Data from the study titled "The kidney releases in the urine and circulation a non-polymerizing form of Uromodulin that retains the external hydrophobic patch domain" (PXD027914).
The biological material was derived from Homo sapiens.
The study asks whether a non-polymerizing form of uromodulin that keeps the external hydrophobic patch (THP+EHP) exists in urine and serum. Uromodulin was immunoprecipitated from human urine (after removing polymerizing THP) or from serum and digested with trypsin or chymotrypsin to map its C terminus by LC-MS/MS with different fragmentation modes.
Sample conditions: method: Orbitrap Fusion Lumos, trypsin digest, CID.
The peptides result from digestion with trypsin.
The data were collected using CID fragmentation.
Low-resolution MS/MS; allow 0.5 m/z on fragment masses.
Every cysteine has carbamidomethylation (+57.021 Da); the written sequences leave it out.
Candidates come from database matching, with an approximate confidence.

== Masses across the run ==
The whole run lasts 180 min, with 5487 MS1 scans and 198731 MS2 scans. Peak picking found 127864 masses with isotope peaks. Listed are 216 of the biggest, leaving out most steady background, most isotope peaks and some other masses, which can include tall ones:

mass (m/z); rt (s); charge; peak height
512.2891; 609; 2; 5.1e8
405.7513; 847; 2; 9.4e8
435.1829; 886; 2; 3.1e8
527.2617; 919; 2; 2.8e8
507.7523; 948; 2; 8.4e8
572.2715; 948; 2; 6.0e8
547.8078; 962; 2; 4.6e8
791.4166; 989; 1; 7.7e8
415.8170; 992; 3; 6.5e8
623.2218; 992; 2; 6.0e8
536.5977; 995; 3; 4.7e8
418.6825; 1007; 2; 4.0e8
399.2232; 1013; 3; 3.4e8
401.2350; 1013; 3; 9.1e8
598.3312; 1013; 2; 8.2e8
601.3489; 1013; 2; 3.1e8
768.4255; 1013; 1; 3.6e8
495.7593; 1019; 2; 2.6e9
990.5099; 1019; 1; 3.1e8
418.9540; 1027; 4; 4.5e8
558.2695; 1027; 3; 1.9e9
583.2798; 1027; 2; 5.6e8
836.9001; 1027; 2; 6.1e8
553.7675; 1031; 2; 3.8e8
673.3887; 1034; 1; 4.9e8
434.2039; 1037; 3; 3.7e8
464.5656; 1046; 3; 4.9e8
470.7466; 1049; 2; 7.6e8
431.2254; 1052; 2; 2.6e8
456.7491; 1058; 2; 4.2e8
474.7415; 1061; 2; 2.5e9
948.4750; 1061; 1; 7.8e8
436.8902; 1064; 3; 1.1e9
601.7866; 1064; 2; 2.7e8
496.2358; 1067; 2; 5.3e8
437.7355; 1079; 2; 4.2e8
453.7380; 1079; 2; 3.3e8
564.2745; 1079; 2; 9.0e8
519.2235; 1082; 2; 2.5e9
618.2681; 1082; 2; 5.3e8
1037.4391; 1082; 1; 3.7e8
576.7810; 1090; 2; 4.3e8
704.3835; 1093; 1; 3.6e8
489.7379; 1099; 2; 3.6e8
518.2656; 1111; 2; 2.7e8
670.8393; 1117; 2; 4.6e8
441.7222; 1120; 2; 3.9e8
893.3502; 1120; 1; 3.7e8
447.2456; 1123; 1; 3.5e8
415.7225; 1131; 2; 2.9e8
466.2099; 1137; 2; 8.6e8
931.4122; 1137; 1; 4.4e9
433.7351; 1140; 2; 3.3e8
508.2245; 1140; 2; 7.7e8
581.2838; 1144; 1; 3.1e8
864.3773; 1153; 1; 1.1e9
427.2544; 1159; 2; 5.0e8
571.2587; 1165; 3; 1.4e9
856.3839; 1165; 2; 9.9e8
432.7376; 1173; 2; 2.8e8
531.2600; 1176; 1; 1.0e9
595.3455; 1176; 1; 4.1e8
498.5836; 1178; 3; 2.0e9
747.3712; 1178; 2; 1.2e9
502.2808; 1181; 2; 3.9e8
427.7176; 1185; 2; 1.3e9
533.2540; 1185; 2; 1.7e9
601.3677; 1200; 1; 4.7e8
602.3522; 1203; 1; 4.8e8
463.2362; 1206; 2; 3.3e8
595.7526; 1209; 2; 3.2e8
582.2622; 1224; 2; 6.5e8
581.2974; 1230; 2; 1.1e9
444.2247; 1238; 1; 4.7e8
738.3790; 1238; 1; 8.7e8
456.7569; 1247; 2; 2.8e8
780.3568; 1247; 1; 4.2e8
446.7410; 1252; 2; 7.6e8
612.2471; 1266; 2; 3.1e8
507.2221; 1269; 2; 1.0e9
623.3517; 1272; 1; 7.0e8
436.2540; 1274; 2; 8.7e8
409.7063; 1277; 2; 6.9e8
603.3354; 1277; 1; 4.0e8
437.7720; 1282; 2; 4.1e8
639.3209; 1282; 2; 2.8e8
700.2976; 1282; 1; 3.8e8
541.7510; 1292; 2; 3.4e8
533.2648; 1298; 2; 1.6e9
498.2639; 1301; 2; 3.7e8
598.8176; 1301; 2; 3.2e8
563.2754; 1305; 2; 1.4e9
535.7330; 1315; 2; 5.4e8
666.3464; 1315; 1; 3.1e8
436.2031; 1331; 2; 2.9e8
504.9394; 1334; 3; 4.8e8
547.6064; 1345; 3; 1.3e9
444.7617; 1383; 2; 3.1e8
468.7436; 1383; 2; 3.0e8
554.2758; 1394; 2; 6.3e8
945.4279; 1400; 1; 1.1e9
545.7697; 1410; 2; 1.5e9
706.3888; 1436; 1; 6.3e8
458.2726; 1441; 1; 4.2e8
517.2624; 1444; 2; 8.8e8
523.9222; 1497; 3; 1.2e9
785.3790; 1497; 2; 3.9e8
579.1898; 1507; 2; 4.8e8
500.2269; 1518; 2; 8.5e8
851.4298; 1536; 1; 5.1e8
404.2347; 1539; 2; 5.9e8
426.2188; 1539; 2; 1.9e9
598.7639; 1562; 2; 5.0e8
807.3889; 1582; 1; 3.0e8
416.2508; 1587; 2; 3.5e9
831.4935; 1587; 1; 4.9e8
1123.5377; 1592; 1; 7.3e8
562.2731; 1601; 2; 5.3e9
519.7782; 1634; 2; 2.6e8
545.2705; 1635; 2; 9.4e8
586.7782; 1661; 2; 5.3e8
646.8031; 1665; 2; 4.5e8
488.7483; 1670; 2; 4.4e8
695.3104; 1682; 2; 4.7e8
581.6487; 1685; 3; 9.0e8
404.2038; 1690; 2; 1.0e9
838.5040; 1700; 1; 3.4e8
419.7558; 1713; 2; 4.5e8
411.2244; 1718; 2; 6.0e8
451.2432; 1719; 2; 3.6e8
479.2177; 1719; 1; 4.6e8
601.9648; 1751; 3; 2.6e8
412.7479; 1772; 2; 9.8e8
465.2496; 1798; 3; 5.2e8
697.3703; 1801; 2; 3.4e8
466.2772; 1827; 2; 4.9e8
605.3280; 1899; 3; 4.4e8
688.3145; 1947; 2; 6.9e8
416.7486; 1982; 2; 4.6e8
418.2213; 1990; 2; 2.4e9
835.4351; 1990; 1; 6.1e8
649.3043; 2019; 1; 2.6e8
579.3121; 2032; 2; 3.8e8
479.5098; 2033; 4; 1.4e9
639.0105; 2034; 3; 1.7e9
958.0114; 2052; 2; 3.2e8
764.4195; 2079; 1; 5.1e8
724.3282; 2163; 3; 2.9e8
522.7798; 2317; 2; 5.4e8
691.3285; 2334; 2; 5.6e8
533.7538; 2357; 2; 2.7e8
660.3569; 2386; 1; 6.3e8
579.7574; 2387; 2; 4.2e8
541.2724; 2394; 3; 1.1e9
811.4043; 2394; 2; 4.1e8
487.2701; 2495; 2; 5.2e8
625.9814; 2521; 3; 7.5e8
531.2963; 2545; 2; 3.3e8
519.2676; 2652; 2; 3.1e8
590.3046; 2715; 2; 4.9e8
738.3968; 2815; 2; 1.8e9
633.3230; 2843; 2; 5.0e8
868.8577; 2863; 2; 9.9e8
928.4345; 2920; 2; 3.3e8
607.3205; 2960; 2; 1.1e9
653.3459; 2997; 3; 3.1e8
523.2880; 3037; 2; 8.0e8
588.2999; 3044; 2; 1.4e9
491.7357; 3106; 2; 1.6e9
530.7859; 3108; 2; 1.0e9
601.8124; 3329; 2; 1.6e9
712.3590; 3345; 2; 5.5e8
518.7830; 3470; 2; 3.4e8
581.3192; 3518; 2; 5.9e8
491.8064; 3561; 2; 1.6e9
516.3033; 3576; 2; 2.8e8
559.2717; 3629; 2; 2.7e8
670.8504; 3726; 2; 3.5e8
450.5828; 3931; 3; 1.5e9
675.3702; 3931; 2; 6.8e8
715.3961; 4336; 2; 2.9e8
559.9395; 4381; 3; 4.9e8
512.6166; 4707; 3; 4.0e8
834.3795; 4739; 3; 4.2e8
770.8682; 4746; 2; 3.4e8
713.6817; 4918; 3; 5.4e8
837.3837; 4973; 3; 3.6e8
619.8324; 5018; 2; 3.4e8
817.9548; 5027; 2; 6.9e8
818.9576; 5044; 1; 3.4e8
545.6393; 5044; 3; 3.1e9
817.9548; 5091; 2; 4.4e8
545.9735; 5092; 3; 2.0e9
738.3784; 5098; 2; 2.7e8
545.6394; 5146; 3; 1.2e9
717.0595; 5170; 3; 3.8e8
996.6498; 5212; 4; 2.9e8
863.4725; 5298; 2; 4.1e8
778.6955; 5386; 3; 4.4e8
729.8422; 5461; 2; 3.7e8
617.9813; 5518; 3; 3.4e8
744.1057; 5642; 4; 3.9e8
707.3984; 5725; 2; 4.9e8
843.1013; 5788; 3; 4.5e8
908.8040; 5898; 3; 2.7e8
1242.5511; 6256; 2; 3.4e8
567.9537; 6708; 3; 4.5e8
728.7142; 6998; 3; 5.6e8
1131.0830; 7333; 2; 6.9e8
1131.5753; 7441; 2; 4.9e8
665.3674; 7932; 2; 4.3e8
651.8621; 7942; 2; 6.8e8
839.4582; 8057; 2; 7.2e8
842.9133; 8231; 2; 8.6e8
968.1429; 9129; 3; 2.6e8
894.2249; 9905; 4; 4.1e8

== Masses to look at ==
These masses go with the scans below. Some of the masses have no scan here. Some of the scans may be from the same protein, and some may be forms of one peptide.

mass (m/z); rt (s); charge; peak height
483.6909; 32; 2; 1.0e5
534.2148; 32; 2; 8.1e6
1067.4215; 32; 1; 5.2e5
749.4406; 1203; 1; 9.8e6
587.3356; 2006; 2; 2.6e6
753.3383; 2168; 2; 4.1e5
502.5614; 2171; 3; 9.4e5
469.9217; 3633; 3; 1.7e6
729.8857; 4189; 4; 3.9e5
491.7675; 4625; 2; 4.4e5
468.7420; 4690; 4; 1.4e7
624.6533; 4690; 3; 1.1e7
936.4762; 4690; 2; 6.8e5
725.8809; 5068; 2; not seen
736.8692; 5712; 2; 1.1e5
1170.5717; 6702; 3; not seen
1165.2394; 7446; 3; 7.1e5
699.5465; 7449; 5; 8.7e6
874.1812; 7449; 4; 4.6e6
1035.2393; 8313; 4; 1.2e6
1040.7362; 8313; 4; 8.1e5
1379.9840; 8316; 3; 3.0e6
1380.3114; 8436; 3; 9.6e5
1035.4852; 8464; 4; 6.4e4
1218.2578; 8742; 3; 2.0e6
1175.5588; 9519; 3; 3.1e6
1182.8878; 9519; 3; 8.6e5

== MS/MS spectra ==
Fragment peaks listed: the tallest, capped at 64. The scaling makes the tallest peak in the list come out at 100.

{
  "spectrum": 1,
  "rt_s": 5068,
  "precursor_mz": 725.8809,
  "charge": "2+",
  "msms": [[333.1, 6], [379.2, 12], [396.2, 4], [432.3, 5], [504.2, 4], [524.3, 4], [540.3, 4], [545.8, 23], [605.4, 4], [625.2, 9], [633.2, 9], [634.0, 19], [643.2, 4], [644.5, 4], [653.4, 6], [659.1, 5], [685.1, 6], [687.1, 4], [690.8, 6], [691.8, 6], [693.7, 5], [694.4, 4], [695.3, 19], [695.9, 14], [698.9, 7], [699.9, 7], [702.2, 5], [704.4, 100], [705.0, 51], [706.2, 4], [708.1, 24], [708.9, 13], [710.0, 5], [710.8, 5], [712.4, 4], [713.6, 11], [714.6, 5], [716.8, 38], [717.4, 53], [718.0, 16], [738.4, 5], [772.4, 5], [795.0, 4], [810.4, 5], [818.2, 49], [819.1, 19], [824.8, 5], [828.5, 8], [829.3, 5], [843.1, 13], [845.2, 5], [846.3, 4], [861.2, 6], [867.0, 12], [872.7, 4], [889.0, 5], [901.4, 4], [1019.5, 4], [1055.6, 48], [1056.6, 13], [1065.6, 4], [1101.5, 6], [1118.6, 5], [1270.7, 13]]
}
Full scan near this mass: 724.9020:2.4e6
Shortlist:
- (+43.01)-HSQPWQVLVASR (strong)
From: Prostate-specific antigen (KLK3, P07288)
What each peak is:
y3 +ASR	333.1
y4 +V	432.3
y6 +VL	644.5
y7 +Q	772.4
y9 +PW	1055.6
y11 +SQ	1270.7
b3 +(+43.01)-HSQ	396.2
b8	1019.5
b9 +V	1118.6
b3-17	379.2
b9-17	1101.5
prec-18^2	716.8
y9 iso1	1056.6

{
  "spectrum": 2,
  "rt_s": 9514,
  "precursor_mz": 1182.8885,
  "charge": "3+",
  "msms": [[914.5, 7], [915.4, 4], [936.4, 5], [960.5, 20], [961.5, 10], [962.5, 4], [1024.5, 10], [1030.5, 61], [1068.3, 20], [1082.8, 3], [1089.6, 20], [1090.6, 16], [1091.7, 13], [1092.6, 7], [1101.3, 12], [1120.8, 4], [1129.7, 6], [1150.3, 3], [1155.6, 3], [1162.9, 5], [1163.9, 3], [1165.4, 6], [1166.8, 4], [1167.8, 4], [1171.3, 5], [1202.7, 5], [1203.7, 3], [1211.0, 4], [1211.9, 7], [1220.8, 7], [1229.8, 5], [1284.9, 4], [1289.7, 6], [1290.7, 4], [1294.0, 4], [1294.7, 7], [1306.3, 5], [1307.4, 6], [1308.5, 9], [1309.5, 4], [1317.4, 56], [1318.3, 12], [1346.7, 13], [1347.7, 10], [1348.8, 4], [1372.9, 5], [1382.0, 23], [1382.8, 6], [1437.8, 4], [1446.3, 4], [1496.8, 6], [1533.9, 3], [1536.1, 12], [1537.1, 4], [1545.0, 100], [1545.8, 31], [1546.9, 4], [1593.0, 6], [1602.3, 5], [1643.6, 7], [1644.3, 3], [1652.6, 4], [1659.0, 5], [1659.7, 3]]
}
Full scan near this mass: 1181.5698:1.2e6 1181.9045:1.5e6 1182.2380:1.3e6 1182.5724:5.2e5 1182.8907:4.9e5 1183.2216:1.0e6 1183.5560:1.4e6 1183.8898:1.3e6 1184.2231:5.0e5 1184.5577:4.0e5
Shortlist:
- VMDLPTQEPALGTTCYASGWGSIEPEEFLTPK and a sodium ion in place of a proton (+21.982 Da), position not fixed by the fragments (weak)
From: Prostate-specific antigen (KLK3, P07288), if the peptide is right
What each peak is:
y8	960.5
y9 +E	1089.6
y10 +I	1202.7
y11 +S	1289.7
y12 +G	1346.7
y24^2	1306.3
y25^2 +E(+21.98)	1382.0
b8	936.4
b20^2	1101.3
y28^2 or b28^2	1545.0
y8 iso1	961.5
y9 iso1	1090.6
y10 iso1	1203.7
y11 iso1	1290.7
y12 iso1	1347.7

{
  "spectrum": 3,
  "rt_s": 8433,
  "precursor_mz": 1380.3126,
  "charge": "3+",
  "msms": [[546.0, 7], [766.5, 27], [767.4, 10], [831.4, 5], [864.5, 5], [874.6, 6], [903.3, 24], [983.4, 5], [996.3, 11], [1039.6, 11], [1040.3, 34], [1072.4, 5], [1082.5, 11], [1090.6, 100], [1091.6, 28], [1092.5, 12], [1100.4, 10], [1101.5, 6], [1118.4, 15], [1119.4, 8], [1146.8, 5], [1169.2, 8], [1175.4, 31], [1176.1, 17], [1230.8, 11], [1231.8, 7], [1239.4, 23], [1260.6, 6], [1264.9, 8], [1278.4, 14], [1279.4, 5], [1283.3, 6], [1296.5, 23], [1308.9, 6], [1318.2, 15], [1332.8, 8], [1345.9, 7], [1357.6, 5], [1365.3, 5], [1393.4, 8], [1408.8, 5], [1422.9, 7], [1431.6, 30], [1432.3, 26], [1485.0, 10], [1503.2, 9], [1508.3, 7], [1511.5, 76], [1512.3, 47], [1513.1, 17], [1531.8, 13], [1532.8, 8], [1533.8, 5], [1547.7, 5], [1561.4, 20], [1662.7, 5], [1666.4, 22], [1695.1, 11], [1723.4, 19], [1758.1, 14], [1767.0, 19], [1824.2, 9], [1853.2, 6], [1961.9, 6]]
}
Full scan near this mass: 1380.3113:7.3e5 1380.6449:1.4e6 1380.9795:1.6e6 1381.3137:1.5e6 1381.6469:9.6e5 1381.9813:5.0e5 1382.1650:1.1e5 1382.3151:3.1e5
Shortlist:
- STCSGDSGGPLVCN(+0.98)GVLQGITSWGSEPCALPERPSLYTK (moderate)
- STCSGDSGGPLVCNGVLQ(+0.98)GITSWGSEPCALPERPSLYTK (very weak)
From: Prostate-specific antigen (KLK3, P07288)
What each peak is (best match):
y7	864.5
y9 +PE	1090.6
y9^2	546.0
y13	1531.8
y13^2	766.5
y15^2 +SE	874.6
y16^2 +G	903.3
y17^2 +W	996.3
y18^2 +S	1039.6
y20^2 +IT	1146.8
y21^2 +G	1175.4
y22^2 +Q	1239.4
y26^2	1431.6
y27^2 +C	1511.5
y34^2	1824.2
b12	1118.4
b13 +C	1278.4
b14 +N(+0.98)	1393.4
b17 +GVL	1662.7
b12-18	1100.4
b13-18	1260.6
y9 iso1	1091.6
b12-18 iso1	1101.5
b12 iso1	1119.4
b13 iso1	1279.4
y13 iso1	1532.8

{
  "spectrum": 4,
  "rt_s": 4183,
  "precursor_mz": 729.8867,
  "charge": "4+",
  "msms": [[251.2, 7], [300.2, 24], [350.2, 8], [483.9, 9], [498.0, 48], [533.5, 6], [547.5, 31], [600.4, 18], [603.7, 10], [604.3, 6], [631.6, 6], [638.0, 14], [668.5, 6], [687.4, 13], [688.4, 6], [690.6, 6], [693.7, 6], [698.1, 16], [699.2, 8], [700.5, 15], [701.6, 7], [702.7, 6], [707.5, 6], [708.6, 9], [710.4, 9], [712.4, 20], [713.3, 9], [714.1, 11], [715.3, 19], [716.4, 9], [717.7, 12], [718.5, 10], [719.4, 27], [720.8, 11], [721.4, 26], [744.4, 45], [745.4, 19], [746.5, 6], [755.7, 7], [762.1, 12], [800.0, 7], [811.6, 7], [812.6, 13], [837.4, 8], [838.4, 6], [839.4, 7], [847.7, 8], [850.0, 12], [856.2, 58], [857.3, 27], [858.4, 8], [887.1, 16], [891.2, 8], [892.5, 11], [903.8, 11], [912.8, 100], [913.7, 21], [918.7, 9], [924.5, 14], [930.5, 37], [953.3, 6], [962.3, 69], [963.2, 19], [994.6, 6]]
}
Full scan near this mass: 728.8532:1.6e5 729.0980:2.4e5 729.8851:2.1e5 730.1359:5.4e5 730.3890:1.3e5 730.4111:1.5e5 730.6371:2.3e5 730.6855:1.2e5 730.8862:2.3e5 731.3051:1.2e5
Shortlist:
- KLQCVDLHVISNDVCAQVHPQKVTK (very strong)
From: Prostate-specific antigen (KLK3, P07288)
What each peak is:
y6	700.5
y7 +H	837.4
y12^2	698.1
y13^2 +D	755.7
y14^2 +N	812.6
y15^2 +S	856.2
y16^2 +I	912.8
y17^2 +V	962.3
y22^3	850.0
y24^3 +LQ	930.5
b6	744.4
b8 +LH	994.6
b8^2	498.0
b9^2 +V	547.5
b13^2	762.1
b14^2 +V	811.6
b7-18	839.4
y6 iso1	701.6
b6 iso1	745.4

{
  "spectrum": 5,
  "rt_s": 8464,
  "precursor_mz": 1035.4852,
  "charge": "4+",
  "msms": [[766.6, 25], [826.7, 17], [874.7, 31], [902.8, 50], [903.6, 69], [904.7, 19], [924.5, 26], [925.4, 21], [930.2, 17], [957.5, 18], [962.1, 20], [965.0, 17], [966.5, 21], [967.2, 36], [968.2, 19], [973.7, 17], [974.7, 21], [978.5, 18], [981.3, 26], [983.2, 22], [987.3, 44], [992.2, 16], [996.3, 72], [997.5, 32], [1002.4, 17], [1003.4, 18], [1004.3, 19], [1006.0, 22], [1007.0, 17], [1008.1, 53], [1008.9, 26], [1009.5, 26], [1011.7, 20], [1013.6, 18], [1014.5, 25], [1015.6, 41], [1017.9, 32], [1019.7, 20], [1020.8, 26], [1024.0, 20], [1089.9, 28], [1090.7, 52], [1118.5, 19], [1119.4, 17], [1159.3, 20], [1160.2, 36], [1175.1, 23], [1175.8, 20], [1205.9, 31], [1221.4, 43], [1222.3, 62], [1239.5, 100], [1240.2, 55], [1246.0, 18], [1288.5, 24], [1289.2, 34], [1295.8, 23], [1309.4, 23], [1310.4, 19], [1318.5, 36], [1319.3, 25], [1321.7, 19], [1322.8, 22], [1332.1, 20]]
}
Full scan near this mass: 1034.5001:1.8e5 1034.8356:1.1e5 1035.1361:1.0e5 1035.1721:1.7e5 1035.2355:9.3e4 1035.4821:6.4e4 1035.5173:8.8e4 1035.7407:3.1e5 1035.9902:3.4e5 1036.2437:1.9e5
Shortlist: unidentified

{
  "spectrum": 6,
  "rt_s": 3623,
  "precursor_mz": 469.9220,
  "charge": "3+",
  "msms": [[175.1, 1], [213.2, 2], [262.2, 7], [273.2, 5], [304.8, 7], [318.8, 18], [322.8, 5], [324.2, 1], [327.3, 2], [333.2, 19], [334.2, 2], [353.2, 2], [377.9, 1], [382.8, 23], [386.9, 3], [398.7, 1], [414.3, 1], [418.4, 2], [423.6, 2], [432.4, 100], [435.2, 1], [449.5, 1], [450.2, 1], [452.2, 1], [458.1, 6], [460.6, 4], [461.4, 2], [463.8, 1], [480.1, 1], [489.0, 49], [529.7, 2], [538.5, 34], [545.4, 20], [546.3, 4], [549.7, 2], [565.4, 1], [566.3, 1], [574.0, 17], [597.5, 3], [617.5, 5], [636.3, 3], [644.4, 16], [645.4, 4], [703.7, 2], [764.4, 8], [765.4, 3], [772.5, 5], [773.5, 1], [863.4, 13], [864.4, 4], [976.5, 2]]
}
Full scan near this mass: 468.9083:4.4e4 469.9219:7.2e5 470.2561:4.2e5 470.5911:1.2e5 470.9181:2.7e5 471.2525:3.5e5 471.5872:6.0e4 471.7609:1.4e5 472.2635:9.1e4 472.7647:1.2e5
Compared with scan 1, this peptide measures about 43.00 Da lighter. The peaks in common include scan 1's y3, y6 and y7. Moved by the same mass: that scan's b8 to 976.5.
Shortlist:
- HSQPWQVLVASR (very strong)
From: Prostate-specific antigen (KLK3, P07288)
What each peak is:
y2 +SR	262.2
y3 +A	333.2
y5 +LV	545.4
y5^2	273.2
y6 +V	644.4
y6^2	322.8
y7 +Q	772.5
y7^2	386.9
b5	636.3
b5^2	318.8
b6 +Q	764.4
b6^2	382.8
b7 +V	863.4
b8 +L	976.5
b8^2	489.0
b9^2 +V	538.5
b10^2 +A	574.0
b11^2 +S	617.5
b7^2 or y4	432.4
y5 iso1	546.3
y6 iso1	645.4
b6 iso1	765.4
y7 iso1	773.5
b7 iso1	864.4

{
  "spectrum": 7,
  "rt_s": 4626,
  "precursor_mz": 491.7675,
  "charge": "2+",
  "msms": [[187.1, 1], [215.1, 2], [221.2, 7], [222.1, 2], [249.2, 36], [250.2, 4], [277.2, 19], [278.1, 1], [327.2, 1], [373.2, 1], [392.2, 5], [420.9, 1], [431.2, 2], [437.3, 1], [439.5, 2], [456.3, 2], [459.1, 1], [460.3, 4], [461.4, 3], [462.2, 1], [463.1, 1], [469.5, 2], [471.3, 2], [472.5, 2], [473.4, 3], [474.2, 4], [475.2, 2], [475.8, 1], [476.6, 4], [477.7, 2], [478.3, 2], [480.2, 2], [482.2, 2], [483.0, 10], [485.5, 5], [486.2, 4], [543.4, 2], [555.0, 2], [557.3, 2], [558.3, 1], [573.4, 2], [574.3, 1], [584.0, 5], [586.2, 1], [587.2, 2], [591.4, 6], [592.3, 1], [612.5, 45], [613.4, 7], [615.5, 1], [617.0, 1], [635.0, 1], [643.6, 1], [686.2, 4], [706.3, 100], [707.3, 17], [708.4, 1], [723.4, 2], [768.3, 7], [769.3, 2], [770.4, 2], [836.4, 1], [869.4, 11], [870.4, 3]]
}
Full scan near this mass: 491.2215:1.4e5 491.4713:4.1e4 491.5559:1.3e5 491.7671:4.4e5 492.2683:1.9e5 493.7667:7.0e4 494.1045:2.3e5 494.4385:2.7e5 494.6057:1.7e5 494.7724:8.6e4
Shortlist:
- LYDMSLLK (very strong)
From: Prostate-specific antigen (KLK3, P07288)
What each peak is:
y4	460.3
y5 +M	591.4
y6 +D	706.3
y7 +Y	869.4
b2 +LY	277.2
b3 +D	392.2
a2	249.2
prec-18^2	483.0
y6 iso1	707.3
y7 iso1	870.4

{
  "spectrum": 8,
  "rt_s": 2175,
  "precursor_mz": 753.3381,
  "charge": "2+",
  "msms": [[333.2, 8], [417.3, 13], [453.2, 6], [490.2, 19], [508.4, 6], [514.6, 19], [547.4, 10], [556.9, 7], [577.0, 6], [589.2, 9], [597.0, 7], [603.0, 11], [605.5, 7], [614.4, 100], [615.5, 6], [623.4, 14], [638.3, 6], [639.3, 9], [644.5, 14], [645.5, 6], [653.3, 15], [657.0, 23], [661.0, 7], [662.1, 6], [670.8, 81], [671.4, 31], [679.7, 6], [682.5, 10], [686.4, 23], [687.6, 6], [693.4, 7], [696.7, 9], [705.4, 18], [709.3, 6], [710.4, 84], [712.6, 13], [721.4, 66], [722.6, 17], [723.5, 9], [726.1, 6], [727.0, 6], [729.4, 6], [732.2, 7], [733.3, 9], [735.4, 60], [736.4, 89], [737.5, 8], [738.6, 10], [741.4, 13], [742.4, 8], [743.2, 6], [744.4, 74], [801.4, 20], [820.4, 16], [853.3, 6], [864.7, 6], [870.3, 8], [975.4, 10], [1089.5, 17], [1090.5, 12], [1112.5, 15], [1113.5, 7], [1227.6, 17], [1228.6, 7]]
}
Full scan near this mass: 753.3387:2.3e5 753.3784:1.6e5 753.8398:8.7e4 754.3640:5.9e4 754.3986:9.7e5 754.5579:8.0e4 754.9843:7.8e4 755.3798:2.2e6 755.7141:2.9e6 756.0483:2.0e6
Shortlist:
- FLRPGDDSSHDLM(+15.99) (very strong)
From: Prostate-specific antigen (KLK3, P07288)
What each peak is:
y6	705.4
y7 +D	820.4
y10 +PGD	1089.5
y11^2 +R	623.4
b3 +FLR	417.3
b6 +PGD	686.4
b7 +D	801.4
b9 +SS	975.4
b10 +H	1112.5
b11 +D	1227.6
b11^2 or y11-18^2	614.4
b12^2 or y12-18^2	670.8
prec-18^2	744.4
b6 iso1	687.6
y10 iso1	1090.5
b10 iso1	1113.5

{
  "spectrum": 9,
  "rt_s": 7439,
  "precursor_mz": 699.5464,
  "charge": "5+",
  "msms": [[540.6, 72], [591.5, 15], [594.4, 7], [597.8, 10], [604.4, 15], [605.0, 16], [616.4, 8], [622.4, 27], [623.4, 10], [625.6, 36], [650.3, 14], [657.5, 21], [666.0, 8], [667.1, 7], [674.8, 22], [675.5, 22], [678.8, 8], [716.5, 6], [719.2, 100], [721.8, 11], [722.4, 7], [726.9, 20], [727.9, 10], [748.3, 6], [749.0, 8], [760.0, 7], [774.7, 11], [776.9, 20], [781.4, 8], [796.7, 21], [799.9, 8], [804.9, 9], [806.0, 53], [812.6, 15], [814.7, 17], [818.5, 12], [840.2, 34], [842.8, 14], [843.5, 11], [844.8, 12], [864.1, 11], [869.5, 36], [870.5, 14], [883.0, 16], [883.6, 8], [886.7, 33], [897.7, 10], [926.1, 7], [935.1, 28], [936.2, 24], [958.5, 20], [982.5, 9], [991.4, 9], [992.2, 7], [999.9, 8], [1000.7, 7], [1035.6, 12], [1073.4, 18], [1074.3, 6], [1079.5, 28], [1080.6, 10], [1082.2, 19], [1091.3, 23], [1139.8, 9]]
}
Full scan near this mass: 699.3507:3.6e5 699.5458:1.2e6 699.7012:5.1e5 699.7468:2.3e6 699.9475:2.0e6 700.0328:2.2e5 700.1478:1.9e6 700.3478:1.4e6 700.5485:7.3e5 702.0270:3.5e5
Shortlist:
- HSLFHPEDTGQVFQVSHSFPHPLYDMSLLK (very strong)
From: Prostate-specific antigen (KLK3, P07288)
What each peak is:
y7	869.5
y8 +L	982.5
y9 +P	1079.5
y9^2	540.6
y15^2	886.7
y17^2 +QV	999.9
y24^3	926.1
b5	622.4
b6 +P	719.2
b11^2	625.6
b12^2 +V	674.8
b13^2 +F	748.3
b14^2 +Q	812.6
b18^3	678.8
b19^2 +F	1091.3
b20^2 +P	1139.8
b21^3 +H	806.0
a5	594.4
y5 or y15^3	591.5
b5 iso1	623.4
y7 iso1	870.5
y9 iso1	1080.6

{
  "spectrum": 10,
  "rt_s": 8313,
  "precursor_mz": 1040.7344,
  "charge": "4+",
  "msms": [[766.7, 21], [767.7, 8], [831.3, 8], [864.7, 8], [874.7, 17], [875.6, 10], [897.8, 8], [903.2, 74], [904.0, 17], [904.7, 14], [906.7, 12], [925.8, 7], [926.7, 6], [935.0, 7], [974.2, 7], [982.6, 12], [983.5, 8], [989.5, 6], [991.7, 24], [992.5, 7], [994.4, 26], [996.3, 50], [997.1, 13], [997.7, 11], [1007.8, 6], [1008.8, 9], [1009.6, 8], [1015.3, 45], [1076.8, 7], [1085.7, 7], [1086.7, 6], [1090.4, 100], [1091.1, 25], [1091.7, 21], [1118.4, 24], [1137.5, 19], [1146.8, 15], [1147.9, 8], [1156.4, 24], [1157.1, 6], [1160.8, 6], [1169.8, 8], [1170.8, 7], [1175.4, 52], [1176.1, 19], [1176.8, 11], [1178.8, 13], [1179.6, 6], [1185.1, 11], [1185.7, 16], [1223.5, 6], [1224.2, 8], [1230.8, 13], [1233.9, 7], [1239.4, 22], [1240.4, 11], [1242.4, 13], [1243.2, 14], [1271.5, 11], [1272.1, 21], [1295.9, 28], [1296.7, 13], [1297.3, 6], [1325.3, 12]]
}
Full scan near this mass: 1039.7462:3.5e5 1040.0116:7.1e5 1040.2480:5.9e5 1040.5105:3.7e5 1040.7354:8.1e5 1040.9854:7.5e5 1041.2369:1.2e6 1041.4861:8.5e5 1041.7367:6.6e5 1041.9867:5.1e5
Shortlist: no reliable match

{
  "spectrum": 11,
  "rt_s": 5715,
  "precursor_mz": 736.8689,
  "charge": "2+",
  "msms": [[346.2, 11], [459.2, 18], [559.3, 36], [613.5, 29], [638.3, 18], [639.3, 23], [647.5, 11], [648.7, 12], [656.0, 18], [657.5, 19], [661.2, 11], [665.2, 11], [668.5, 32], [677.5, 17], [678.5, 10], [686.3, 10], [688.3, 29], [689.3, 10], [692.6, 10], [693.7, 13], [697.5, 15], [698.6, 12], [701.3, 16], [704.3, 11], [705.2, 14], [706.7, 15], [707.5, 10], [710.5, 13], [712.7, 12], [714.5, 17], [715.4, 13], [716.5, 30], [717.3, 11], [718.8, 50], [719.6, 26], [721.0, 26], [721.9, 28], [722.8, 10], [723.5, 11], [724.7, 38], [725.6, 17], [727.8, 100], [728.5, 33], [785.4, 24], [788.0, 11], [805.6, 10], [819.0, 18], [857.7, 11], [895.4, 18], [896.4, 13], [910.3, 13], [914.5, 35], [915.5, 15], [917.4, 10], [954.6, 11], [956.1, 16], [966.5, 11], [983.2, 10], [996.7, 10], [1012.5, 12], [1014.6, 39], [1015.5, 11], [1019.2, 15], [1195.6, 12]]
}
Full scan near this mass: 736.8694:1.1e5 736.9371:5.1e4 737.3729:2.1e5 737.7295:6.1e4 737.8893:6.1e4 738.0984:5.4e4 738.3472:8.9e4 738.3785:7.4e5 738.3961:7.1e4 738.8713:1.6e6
Shortlist:
- VMDLPTQEPALGTT (very strong)
From: Prostate-specific antigen (KLK3, P07288)
What each peak is:
y6	559.3
y7 +E	688.3
y9 +TQ	917.4
y10 +P	1014.6
b3 +VMD	346.2
b4 +L	459.2
b7 +PTQ	785.4
b8 +E	914.5
b11 +PAL	1195.6
b6-18	639.3
prec-18^2	727.8
y7 iso1	689.3
b8 iso1	915.5
y10 iso1	1015.5

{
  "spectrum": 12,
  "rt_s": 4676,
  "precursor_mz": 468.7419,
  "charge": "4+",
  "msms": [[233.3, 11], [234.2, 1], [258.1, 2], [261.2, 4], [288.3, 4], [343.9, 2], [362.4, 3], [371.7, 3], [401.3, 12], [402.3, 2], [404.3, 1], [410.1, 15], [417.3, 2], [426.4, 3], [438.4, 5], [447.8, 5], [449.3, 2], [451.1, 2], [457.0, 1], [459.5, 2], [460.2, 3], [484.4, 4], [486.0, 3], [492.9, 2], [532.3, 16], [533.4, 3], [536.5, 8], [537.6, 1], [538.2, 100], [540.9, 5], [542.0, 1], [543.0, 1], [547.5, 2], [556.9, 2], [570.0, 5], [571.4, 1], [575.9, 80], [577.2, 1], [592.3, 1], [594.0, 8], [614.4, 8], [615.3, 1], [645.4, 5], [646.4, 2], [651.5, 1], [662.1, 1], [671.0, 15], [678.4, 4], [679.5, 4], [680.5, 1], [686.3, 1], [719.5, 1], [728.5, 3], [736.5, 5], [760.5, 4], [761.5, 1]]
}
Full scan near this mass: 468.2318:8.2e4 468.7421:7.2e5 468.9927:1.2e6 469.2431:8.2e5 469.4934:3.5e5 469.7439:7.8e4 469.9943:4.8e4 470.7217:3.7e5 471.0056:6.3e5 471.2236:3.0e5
Shortlist:
- FLRPGDDSSHDLMLLR (very strong)
From: Prostate-specific antigen (KLK3, P07288)
What each peak is:
y2 +LR	288.3
y3 +L	401.3
y4 +M	532.3
y5 +L	645.4
y6 +D	760.5
y8^2 +SH	492.9
y9^2 +S	536.5
y10^2 +D	594.0
y13^2 +PGD	728.5
y14^3 +R	538.2
y15^3 +L	575.9
b2 +FL	261.2
b3 +R	417.3
b11^2	614.4
b11^3	410.1
b13^2 +LM	736.5
a2	233.3
b12^2 or y12-18^2	671.0
y3 iso1	402.3
y4 iso1	533.4
y5 iso1	646.4
y6 iso1	761.5

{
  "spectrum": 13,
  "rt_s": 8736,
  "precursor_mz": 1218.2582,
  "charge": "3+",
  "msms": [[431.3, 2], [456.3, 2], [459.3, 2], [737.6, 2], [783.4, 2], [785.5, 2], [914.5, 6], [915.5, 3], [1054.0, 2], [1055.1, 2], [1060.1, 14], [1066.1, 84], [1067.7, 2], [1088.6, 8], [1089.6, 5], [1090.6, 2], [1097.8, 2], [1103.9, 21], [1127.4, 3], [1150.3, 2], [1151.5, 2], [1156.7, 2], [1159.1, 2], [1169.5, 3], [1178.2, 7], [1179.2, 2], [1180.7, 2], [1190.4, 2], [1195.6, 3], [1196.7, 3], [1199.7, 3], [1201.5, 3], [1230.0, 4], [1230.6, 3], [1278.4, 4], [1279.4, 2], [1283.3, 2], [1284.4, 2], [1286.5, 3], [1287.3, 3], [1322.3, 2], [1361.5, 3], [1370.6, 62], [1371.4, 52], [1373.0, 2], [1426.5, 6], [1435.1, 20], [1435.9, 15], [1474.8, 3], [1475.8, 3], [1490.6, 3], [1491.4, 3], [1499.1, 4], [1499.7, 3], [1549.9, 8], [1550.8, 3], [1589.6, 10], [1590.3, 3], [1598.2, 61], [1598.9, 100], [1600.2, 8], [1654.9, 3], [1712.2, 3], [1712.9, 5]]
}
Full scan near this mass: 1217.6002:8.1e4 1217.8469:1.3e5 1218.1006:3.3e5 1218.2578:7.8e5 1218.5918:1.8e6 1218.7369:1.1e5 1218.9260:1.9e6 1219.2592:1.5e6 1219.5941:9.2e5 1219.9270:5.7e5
Against scan 11, this peptide measures about 2180.03 Da heavier. The peaks in common include scan 11's b4, b7, b8 and b11.
Shortlist:
- VMDLPTQEPALGTTCYASGWGSIEPEEFLTPKK (strong)
From: Prostate-specific antigen (KLK3, P07288)
What each peak is:
y9	1088.6
y13	1474.8
y23^2	1286.5
y25^2 +PA	1370.6
y26^2 +E	1435.1
y27^2 +Q	1499.1
y29^2 +PT	1598.2
b4	459.3
b7 +PTQ	785.5
b8 +E	914.5
b11 +PAL	1195.6
b24^2	1283.3
y10-18	1199.7
y29-17^2	1589.6
b8 iso1	915.5
y9 iso1	1089.6
y13 iso1	1475.8

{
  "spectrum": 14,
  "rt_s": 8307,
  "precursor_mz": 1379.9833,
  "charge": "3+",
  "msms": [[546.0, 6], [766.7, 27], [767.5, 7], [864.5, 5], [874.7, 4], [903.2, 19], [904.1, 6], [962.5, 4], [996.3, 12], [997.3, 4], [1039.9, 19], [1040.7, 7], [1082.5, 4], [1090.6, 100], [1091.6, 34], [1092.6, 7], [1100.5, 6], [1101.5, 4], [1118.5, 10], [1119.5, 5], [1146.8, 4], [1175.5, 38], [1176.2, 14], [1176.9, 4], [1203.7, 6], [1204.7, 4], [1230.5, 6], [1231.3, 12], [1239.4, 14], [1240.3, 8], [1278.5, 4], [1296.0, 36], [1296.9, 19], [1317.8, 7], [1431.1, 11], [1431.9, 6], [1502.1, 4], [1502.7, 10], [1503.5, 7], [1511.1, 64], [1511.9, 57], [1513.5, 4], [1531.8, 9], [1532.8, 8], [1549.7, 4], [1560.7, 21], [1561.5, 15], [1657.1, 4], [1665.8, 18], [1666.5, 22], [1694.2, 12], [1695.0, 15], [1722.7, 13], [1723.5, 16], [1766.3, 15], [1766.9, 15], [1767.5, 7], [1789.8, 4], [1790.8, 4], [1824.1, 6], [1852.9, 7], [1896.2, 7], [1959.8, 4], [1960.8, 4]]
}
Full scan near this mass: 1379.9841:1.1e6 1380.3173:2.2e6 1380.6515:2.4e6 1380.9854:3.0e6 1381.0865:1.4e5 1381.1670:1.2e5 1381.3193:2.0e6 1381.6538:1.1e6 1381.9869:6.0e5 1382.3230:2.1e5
Shortlist:
- STCSGDSGGPLVCNGVLQGITSWGSEPCALPERPSLYTK (very strong)
From: Prostate-specific antigen (KLK3, P07288)
What each peak is:
y7	864.5
y9 +PE	1090.6
y9^2	546.0
y10 +L	1203.7
y13 +PCA	1531.8
y13^2	766.7
y15^2 +SE	874.7
y16^2 +G	903.2
y17^2 +W	996.3
y18^2 +S	1039.9
y20^2 +IT	1146.8
y21^2 +G	1175.5
y23^2 +LQ	1296.0
y26^2 +NGV	1431.1
y27^2 +C	1511.1
y28^2 +V	1560.7
y30^2 +PL	1665.8
y31^2 +G	1694.2
y32^2 +G	1722.7
y33^2 +S	1766.3
b12	1118.5
b13 +C	1278.5
b18	1789.8
b20 +GI	1959.8
b12-18	1100.5
y22^2 or b25^2	1239.4
y9 iso1	1091.6
b12-18 iso1	1101.5
b12 iso1	1119.5
y10 iso1	1204.7
y13 iso1	1532.8
b18 iso1	1790.8
b20 iso1	1960.8

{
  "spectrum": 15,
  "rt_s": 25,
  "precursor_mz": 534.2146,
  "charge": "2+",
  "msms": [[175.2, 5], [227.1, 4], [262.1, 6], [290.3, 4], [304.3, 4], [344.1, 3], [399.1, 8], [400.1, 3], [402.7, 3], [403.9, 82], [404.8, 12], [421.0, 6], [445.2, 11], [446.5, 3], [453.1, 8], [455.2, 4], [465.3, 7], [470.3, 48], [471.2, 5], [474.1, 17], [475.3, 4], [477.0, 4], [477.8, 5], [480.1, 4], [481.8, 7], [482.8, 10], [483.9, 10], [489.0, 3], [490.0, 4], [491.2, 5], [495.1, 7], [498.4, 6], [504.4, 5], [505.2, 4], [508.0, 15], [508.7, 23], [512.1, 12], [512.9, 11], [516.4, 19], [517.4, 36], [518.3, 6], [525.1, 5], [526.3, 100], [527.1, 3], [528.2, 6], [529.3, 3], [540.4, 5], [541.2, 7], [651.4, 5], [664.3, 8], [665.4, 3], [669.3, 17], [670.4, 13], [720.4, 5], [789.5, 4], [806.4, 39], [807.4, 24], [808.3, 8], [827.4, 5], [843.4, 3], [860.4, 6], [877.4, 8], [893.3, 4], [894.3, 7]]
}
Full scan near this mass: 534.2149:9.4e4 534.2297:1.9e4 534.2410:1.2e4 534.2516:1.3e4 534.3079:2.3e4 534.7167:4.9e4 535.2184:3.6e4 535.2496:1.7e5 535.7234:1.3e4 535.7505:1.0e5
Shortlist:
- TCHESYDR (very strong)
From: Mannosyl-oligosaccharide 1,2-alpha-mannosidase IB (MAN1A2, O60476)
What each peak is:
y1 +R	175.2
y2 +D	290.3
y3 +Y	453.1
y4 +S	540.4
y5 +E	669.3
y6 +H	806.4
y6^2	403.9
b2 +TC	262.1
b3 +H	399.1
b4 +E	528.2
b7 +SYD	893.3
y5-18	651.4
b3 iso1	400.1
y6 iso1	807.4

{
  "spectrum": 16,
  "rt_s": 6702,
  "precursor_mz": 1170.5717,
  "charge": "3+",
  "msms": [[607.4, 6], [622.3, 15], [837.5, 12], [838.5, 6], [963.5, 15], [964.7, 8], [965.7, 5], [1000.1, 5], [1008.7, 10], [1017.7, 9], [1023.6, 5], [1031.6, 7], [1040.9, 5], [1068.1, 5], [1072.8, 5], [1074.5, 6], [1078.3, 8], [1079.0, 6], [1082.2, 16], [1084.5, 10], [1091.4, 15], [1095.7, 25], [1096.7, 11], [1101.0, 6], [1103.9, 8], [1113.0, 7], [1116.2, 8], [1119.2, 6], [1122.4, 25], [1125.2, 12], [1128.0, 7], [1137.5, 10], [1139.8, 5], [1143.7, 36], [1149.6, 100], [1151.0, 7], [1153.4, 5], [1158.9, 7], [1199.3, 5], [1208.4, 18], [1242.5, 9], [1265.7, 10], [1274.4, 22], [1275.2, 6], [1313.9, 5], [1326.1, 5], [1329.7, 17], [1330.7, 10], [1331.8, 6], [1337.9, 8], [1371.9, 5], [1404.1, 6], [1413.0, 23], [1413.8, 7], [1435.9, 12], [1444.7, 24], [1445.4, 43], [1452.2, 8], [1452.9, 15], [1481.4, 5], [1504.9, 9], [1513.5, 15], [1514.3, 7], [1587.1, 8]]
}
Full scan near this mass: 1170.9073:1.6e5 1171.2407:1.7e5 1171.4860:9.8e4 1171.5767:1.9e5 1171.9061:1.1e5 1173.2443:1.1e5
Compared with scan 9, the neutral mass is about 16.00 Da heavier. Shared peaks include scan 9's b5, b19^2 and b20^2. Shifted by that mass: that scan's y9 to 1095.7.
Shortlist:
- HSLFHPEDTGQVFQVSHSFPHPLYDM(+15.99)SLLK (strong)
From: Prostate-specific antigen (KLK3, P07288)
What each peak is:
y5	607.4
y9	1095.7
y11 +PH	1329.7
y22^2	1274.4
y25^2 +PED	1444.7
y26^2 +H	1513.5
y27^2 +F	1587.1
y29^3 +SL	1125.2
b5	622.3
b8 +PED	963.5
b19^2	1091.4
b20^2 +P	1139.8
b21^2 +H	1208.4
b25^2	1452.2
b28^3 +M(+15.99)SL	1084.5
y25-18^2	1435.9
b18^2 or b26^3	1017.7
b8 iso1	964.7
y9 iso1	1096.7
y11 iso1	1330.7

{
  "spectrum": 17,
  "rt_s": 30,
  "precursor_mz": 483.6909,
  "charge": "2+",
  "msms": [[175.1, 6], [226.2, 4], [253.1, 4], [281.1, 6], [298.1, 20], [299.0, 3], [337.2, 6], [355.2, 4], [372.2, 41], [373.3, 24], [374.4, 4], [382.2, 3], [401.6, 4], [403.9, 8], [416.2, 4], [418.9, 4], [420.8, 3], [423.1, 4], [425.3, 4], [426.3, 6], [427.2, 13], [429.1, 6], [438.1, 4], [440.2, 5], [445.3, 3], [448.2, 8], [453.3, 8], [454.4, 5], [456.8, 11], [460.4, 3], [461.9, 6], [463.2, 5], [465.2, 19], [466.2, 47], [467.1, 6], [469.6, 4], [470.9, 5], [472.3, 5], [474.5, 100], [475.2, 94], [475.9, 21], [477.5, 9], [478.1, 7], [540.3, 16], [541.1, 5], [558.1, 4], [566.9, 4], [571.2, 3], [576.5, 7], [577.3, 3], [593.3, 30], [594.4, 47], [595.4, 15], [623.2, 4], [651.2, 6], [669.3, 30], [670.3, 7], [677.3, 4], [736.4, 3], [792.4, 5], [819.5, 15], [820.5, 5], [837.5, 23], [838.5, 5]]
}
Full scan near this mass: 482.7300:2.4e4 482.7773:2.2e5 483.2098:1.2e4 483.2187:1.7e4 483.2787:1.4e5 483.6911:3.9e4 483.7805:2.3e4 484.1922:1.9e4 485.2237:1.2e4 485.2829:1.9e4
Compared with scan 15, the neutral mass is about 101.05 Da lighter. The two peak together, so the shorter may have broken off the longer in the ion source. Recurring here: that scan's y1, y3, y4, y5 and y6^2. Shifted by that mass: scan 15's b3 to 298.1 (b2 here), b4 to 427.2 (b3 here), b7 to 792.4 (b6 here).
Shortlist:
- CHESYDR (very strong)
From: Mannosyl-oligosaccharide 1,2-alpha-mannosidase IB (MAN1A2, O60476)
What each peak is:
y1 +R	175.1
y3 +YD	453.3
y4 +S	540.3
y5 +E	669.3
y6^2 +H	403.9
b2 +CH	298.1
b3 +E	427.2
b5 +SY	677.3
b6 +D	792.4
prec-18^2	474.5
y4 iso1	541.1
y5 iso1	670.3

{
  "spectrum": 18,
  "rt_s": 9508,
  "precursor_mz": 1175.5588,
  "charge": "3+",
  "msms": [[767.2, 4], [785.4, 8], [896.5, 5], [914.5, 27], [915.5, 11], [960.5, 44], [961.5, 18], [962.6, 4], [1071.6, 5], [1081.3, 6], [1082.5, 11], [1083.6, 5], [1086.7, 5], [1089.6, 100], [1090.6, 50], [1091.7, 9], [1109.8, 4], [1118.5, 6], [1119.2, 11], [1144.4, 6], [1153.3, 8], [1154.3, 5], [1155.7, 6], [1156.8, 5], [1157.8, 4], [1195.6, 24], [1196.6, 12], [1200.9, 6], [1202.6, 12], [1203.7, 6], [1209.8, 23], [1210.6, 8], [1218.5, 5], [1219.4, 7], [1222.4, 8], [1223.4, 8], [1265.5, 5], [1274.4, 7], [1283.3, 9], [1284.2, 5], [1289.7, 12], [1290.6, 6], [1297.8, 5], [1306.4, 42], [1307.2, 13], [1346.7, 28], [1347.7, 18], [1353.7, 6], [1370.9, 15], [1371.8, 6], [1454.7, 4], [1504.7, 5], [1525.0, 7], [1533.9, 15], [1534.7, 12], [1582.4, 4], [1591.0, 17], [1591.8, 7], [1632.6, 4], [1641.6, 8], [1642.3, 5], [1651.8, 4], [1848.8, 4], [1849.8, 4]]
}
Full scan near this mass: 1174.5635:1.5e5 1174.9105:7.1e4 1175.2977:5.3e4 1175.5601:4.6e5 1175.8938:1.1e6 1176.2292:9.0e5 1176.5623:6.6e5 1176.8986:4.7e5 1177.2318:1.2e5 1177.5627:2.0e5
Compared with scan 13, the neutral mass is about 128.10 Da lighter. Recurring here: scan 13's b7, b8, b11 and b24^2. Moved by the same mass, divided by the ion's charge: that scan's y9 to 960.5 (y8 here), y13 to 1346.7 (y12 here), y23^2 to 1222.4 (y22^2 here), y25^2 to 1306.4 (y24^2 here), y26^2 to 1370.9 (y25^2 here).
Shortlist:
- VMDLPTQEPALGTTCYASGWGSIEPEEFLTPK (strong)
From: Prostate-specific antigen (KLK3, P07288)
What each peak is:
y8	960.5
y9 +E	1089.6
y10 +I	1202.6
y11 +S	1289.7
y12 +G	1346.7
y19^2	1086.7
y22^2 +LGT	1222.4
y24^2 +PA	1306.4
y25^2 +E	1370.9
y28^2 +PTQ	1533.9
b7	785.4
b8 +E	914.5
b10 +PA	1082.5
b11 +L	1195.6
b13 +GT	1353.7
b14 +T	1454.7
b17 +CYA	1848.8
b21^2	1118.5
b23^2 +SI	1218.5
b24^2 +E	1283.3
b29^2	1591.0
y9-18	1071.6
b8-18	896.5
b22-18^2	1153.3
b23-18^2	1209.8
b8 iso1	915.5
y8 iso1	961.5
b10 iso1	1083.6
y9 iso1	1090.6
b11 iso1	1196.6
y10 iso1	1203.7
y11 iso1	1290.6
y12 iso1	1347.7
b17 iso1	1849.8

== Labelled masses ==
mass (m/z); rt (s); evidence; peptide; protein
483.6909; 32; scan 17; CHESYDR; MAN1A2
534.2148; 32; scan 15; TCHESYDR; MAN1A2
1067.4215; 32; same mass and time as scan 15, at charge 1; TCHESYDR; MAN1A2
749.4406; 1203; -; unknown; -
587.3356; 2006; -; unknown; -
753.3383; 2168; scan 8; FLRPGDDSSHDLM(+15.99); KLK3
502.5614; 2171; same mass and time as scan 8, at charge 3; FLRPGDDSSHDLM(+15.99); KLK3
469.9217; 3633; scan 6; HSQPWQVLVASR; KLK3
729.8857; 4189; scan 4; KLQCVDLHVISNDVCAQVHPQKVTK; KLK3
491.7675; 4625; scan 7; LYDMSLLK; KLK3
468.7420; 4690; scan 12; FLRPGDDSSHDLMLLR; KLK3
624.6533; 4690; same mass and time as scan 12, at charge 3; FLRPGDDSSHDLMLLR; KLK3
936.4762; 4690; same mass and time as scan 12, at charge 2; FLRPGDDSSHDLMLLR; KLK3
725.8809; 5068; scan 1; (+43.01)-HSQPWQVLVASR; KLK3
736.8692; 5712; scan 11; VMDLPTQEPALGTT; KLK3
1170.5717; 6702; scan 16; HSLFHPEDTGQVFQVSHSFPHPLYDM(+15.99)SLLK; KLK3
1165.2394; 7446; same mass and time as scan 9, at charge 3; HSLFHPEDTGQVFQVSHSFPHPLYDMSLLK; KLK3
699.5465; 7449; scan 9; HSLFHPEDTGQVFQVSHSFPHPLYDMSLLK; KLK3
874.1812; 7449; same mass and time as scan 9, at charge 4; HSLFHPEDTGQVFQVSHSFPHPLYDMSLLK; KLK3
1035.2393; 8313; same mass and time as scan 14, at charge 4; STCSGDSGGPLVCNGVLQGITSWGSEPCALPERPSLYTK; KLK3
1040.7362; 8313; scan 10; unknown; -
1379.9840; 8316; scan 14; STCSGDSGGPLVCNGVLQGITSWGSEPCALPERPSLYTK; KLK3
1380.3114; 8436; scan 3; STCSGDSGGPLVCN(+0.98)GVLQGITSWGSEPCALPERPSLYTK (site uncertain); KLK3
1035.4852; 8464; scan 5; unknown; -
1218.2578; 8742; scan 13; VMDLPTQEPALGTTCYASGWGSIEPEEFLTPKK; KLK3
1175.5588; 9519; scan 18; VMDLPTQEPALGTTCYASGWGSIEPEEFLTPK; KLK3
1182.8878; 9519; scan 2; VMDLPTQEPALGTTCYASGWGSIEPEEFLTPK with a sodium ion in place of a proton (+21.982 Da) (unlocalised) (only a guess); KLK3, if the peptide is right

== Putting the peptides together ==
- Scans 1, 3, 4, 6, 7, 8, 9, 11, 12, 13, 14, 16 and 18: 10 peptides of Prostate-specific antigen (KLK3, P07288). These scans cover residues 34-45, 78-107, 110-125, 138-194 and 207-245 of its 261 residues. Scan 2 may belong here too.
- Scans 15 and 17: 2 peptides of Mannosyl-oligosaccharide 1,2-alpha-mannosidase IB (MAN1A2, O60476). These scans cover residues 493-500 of its 641 residues.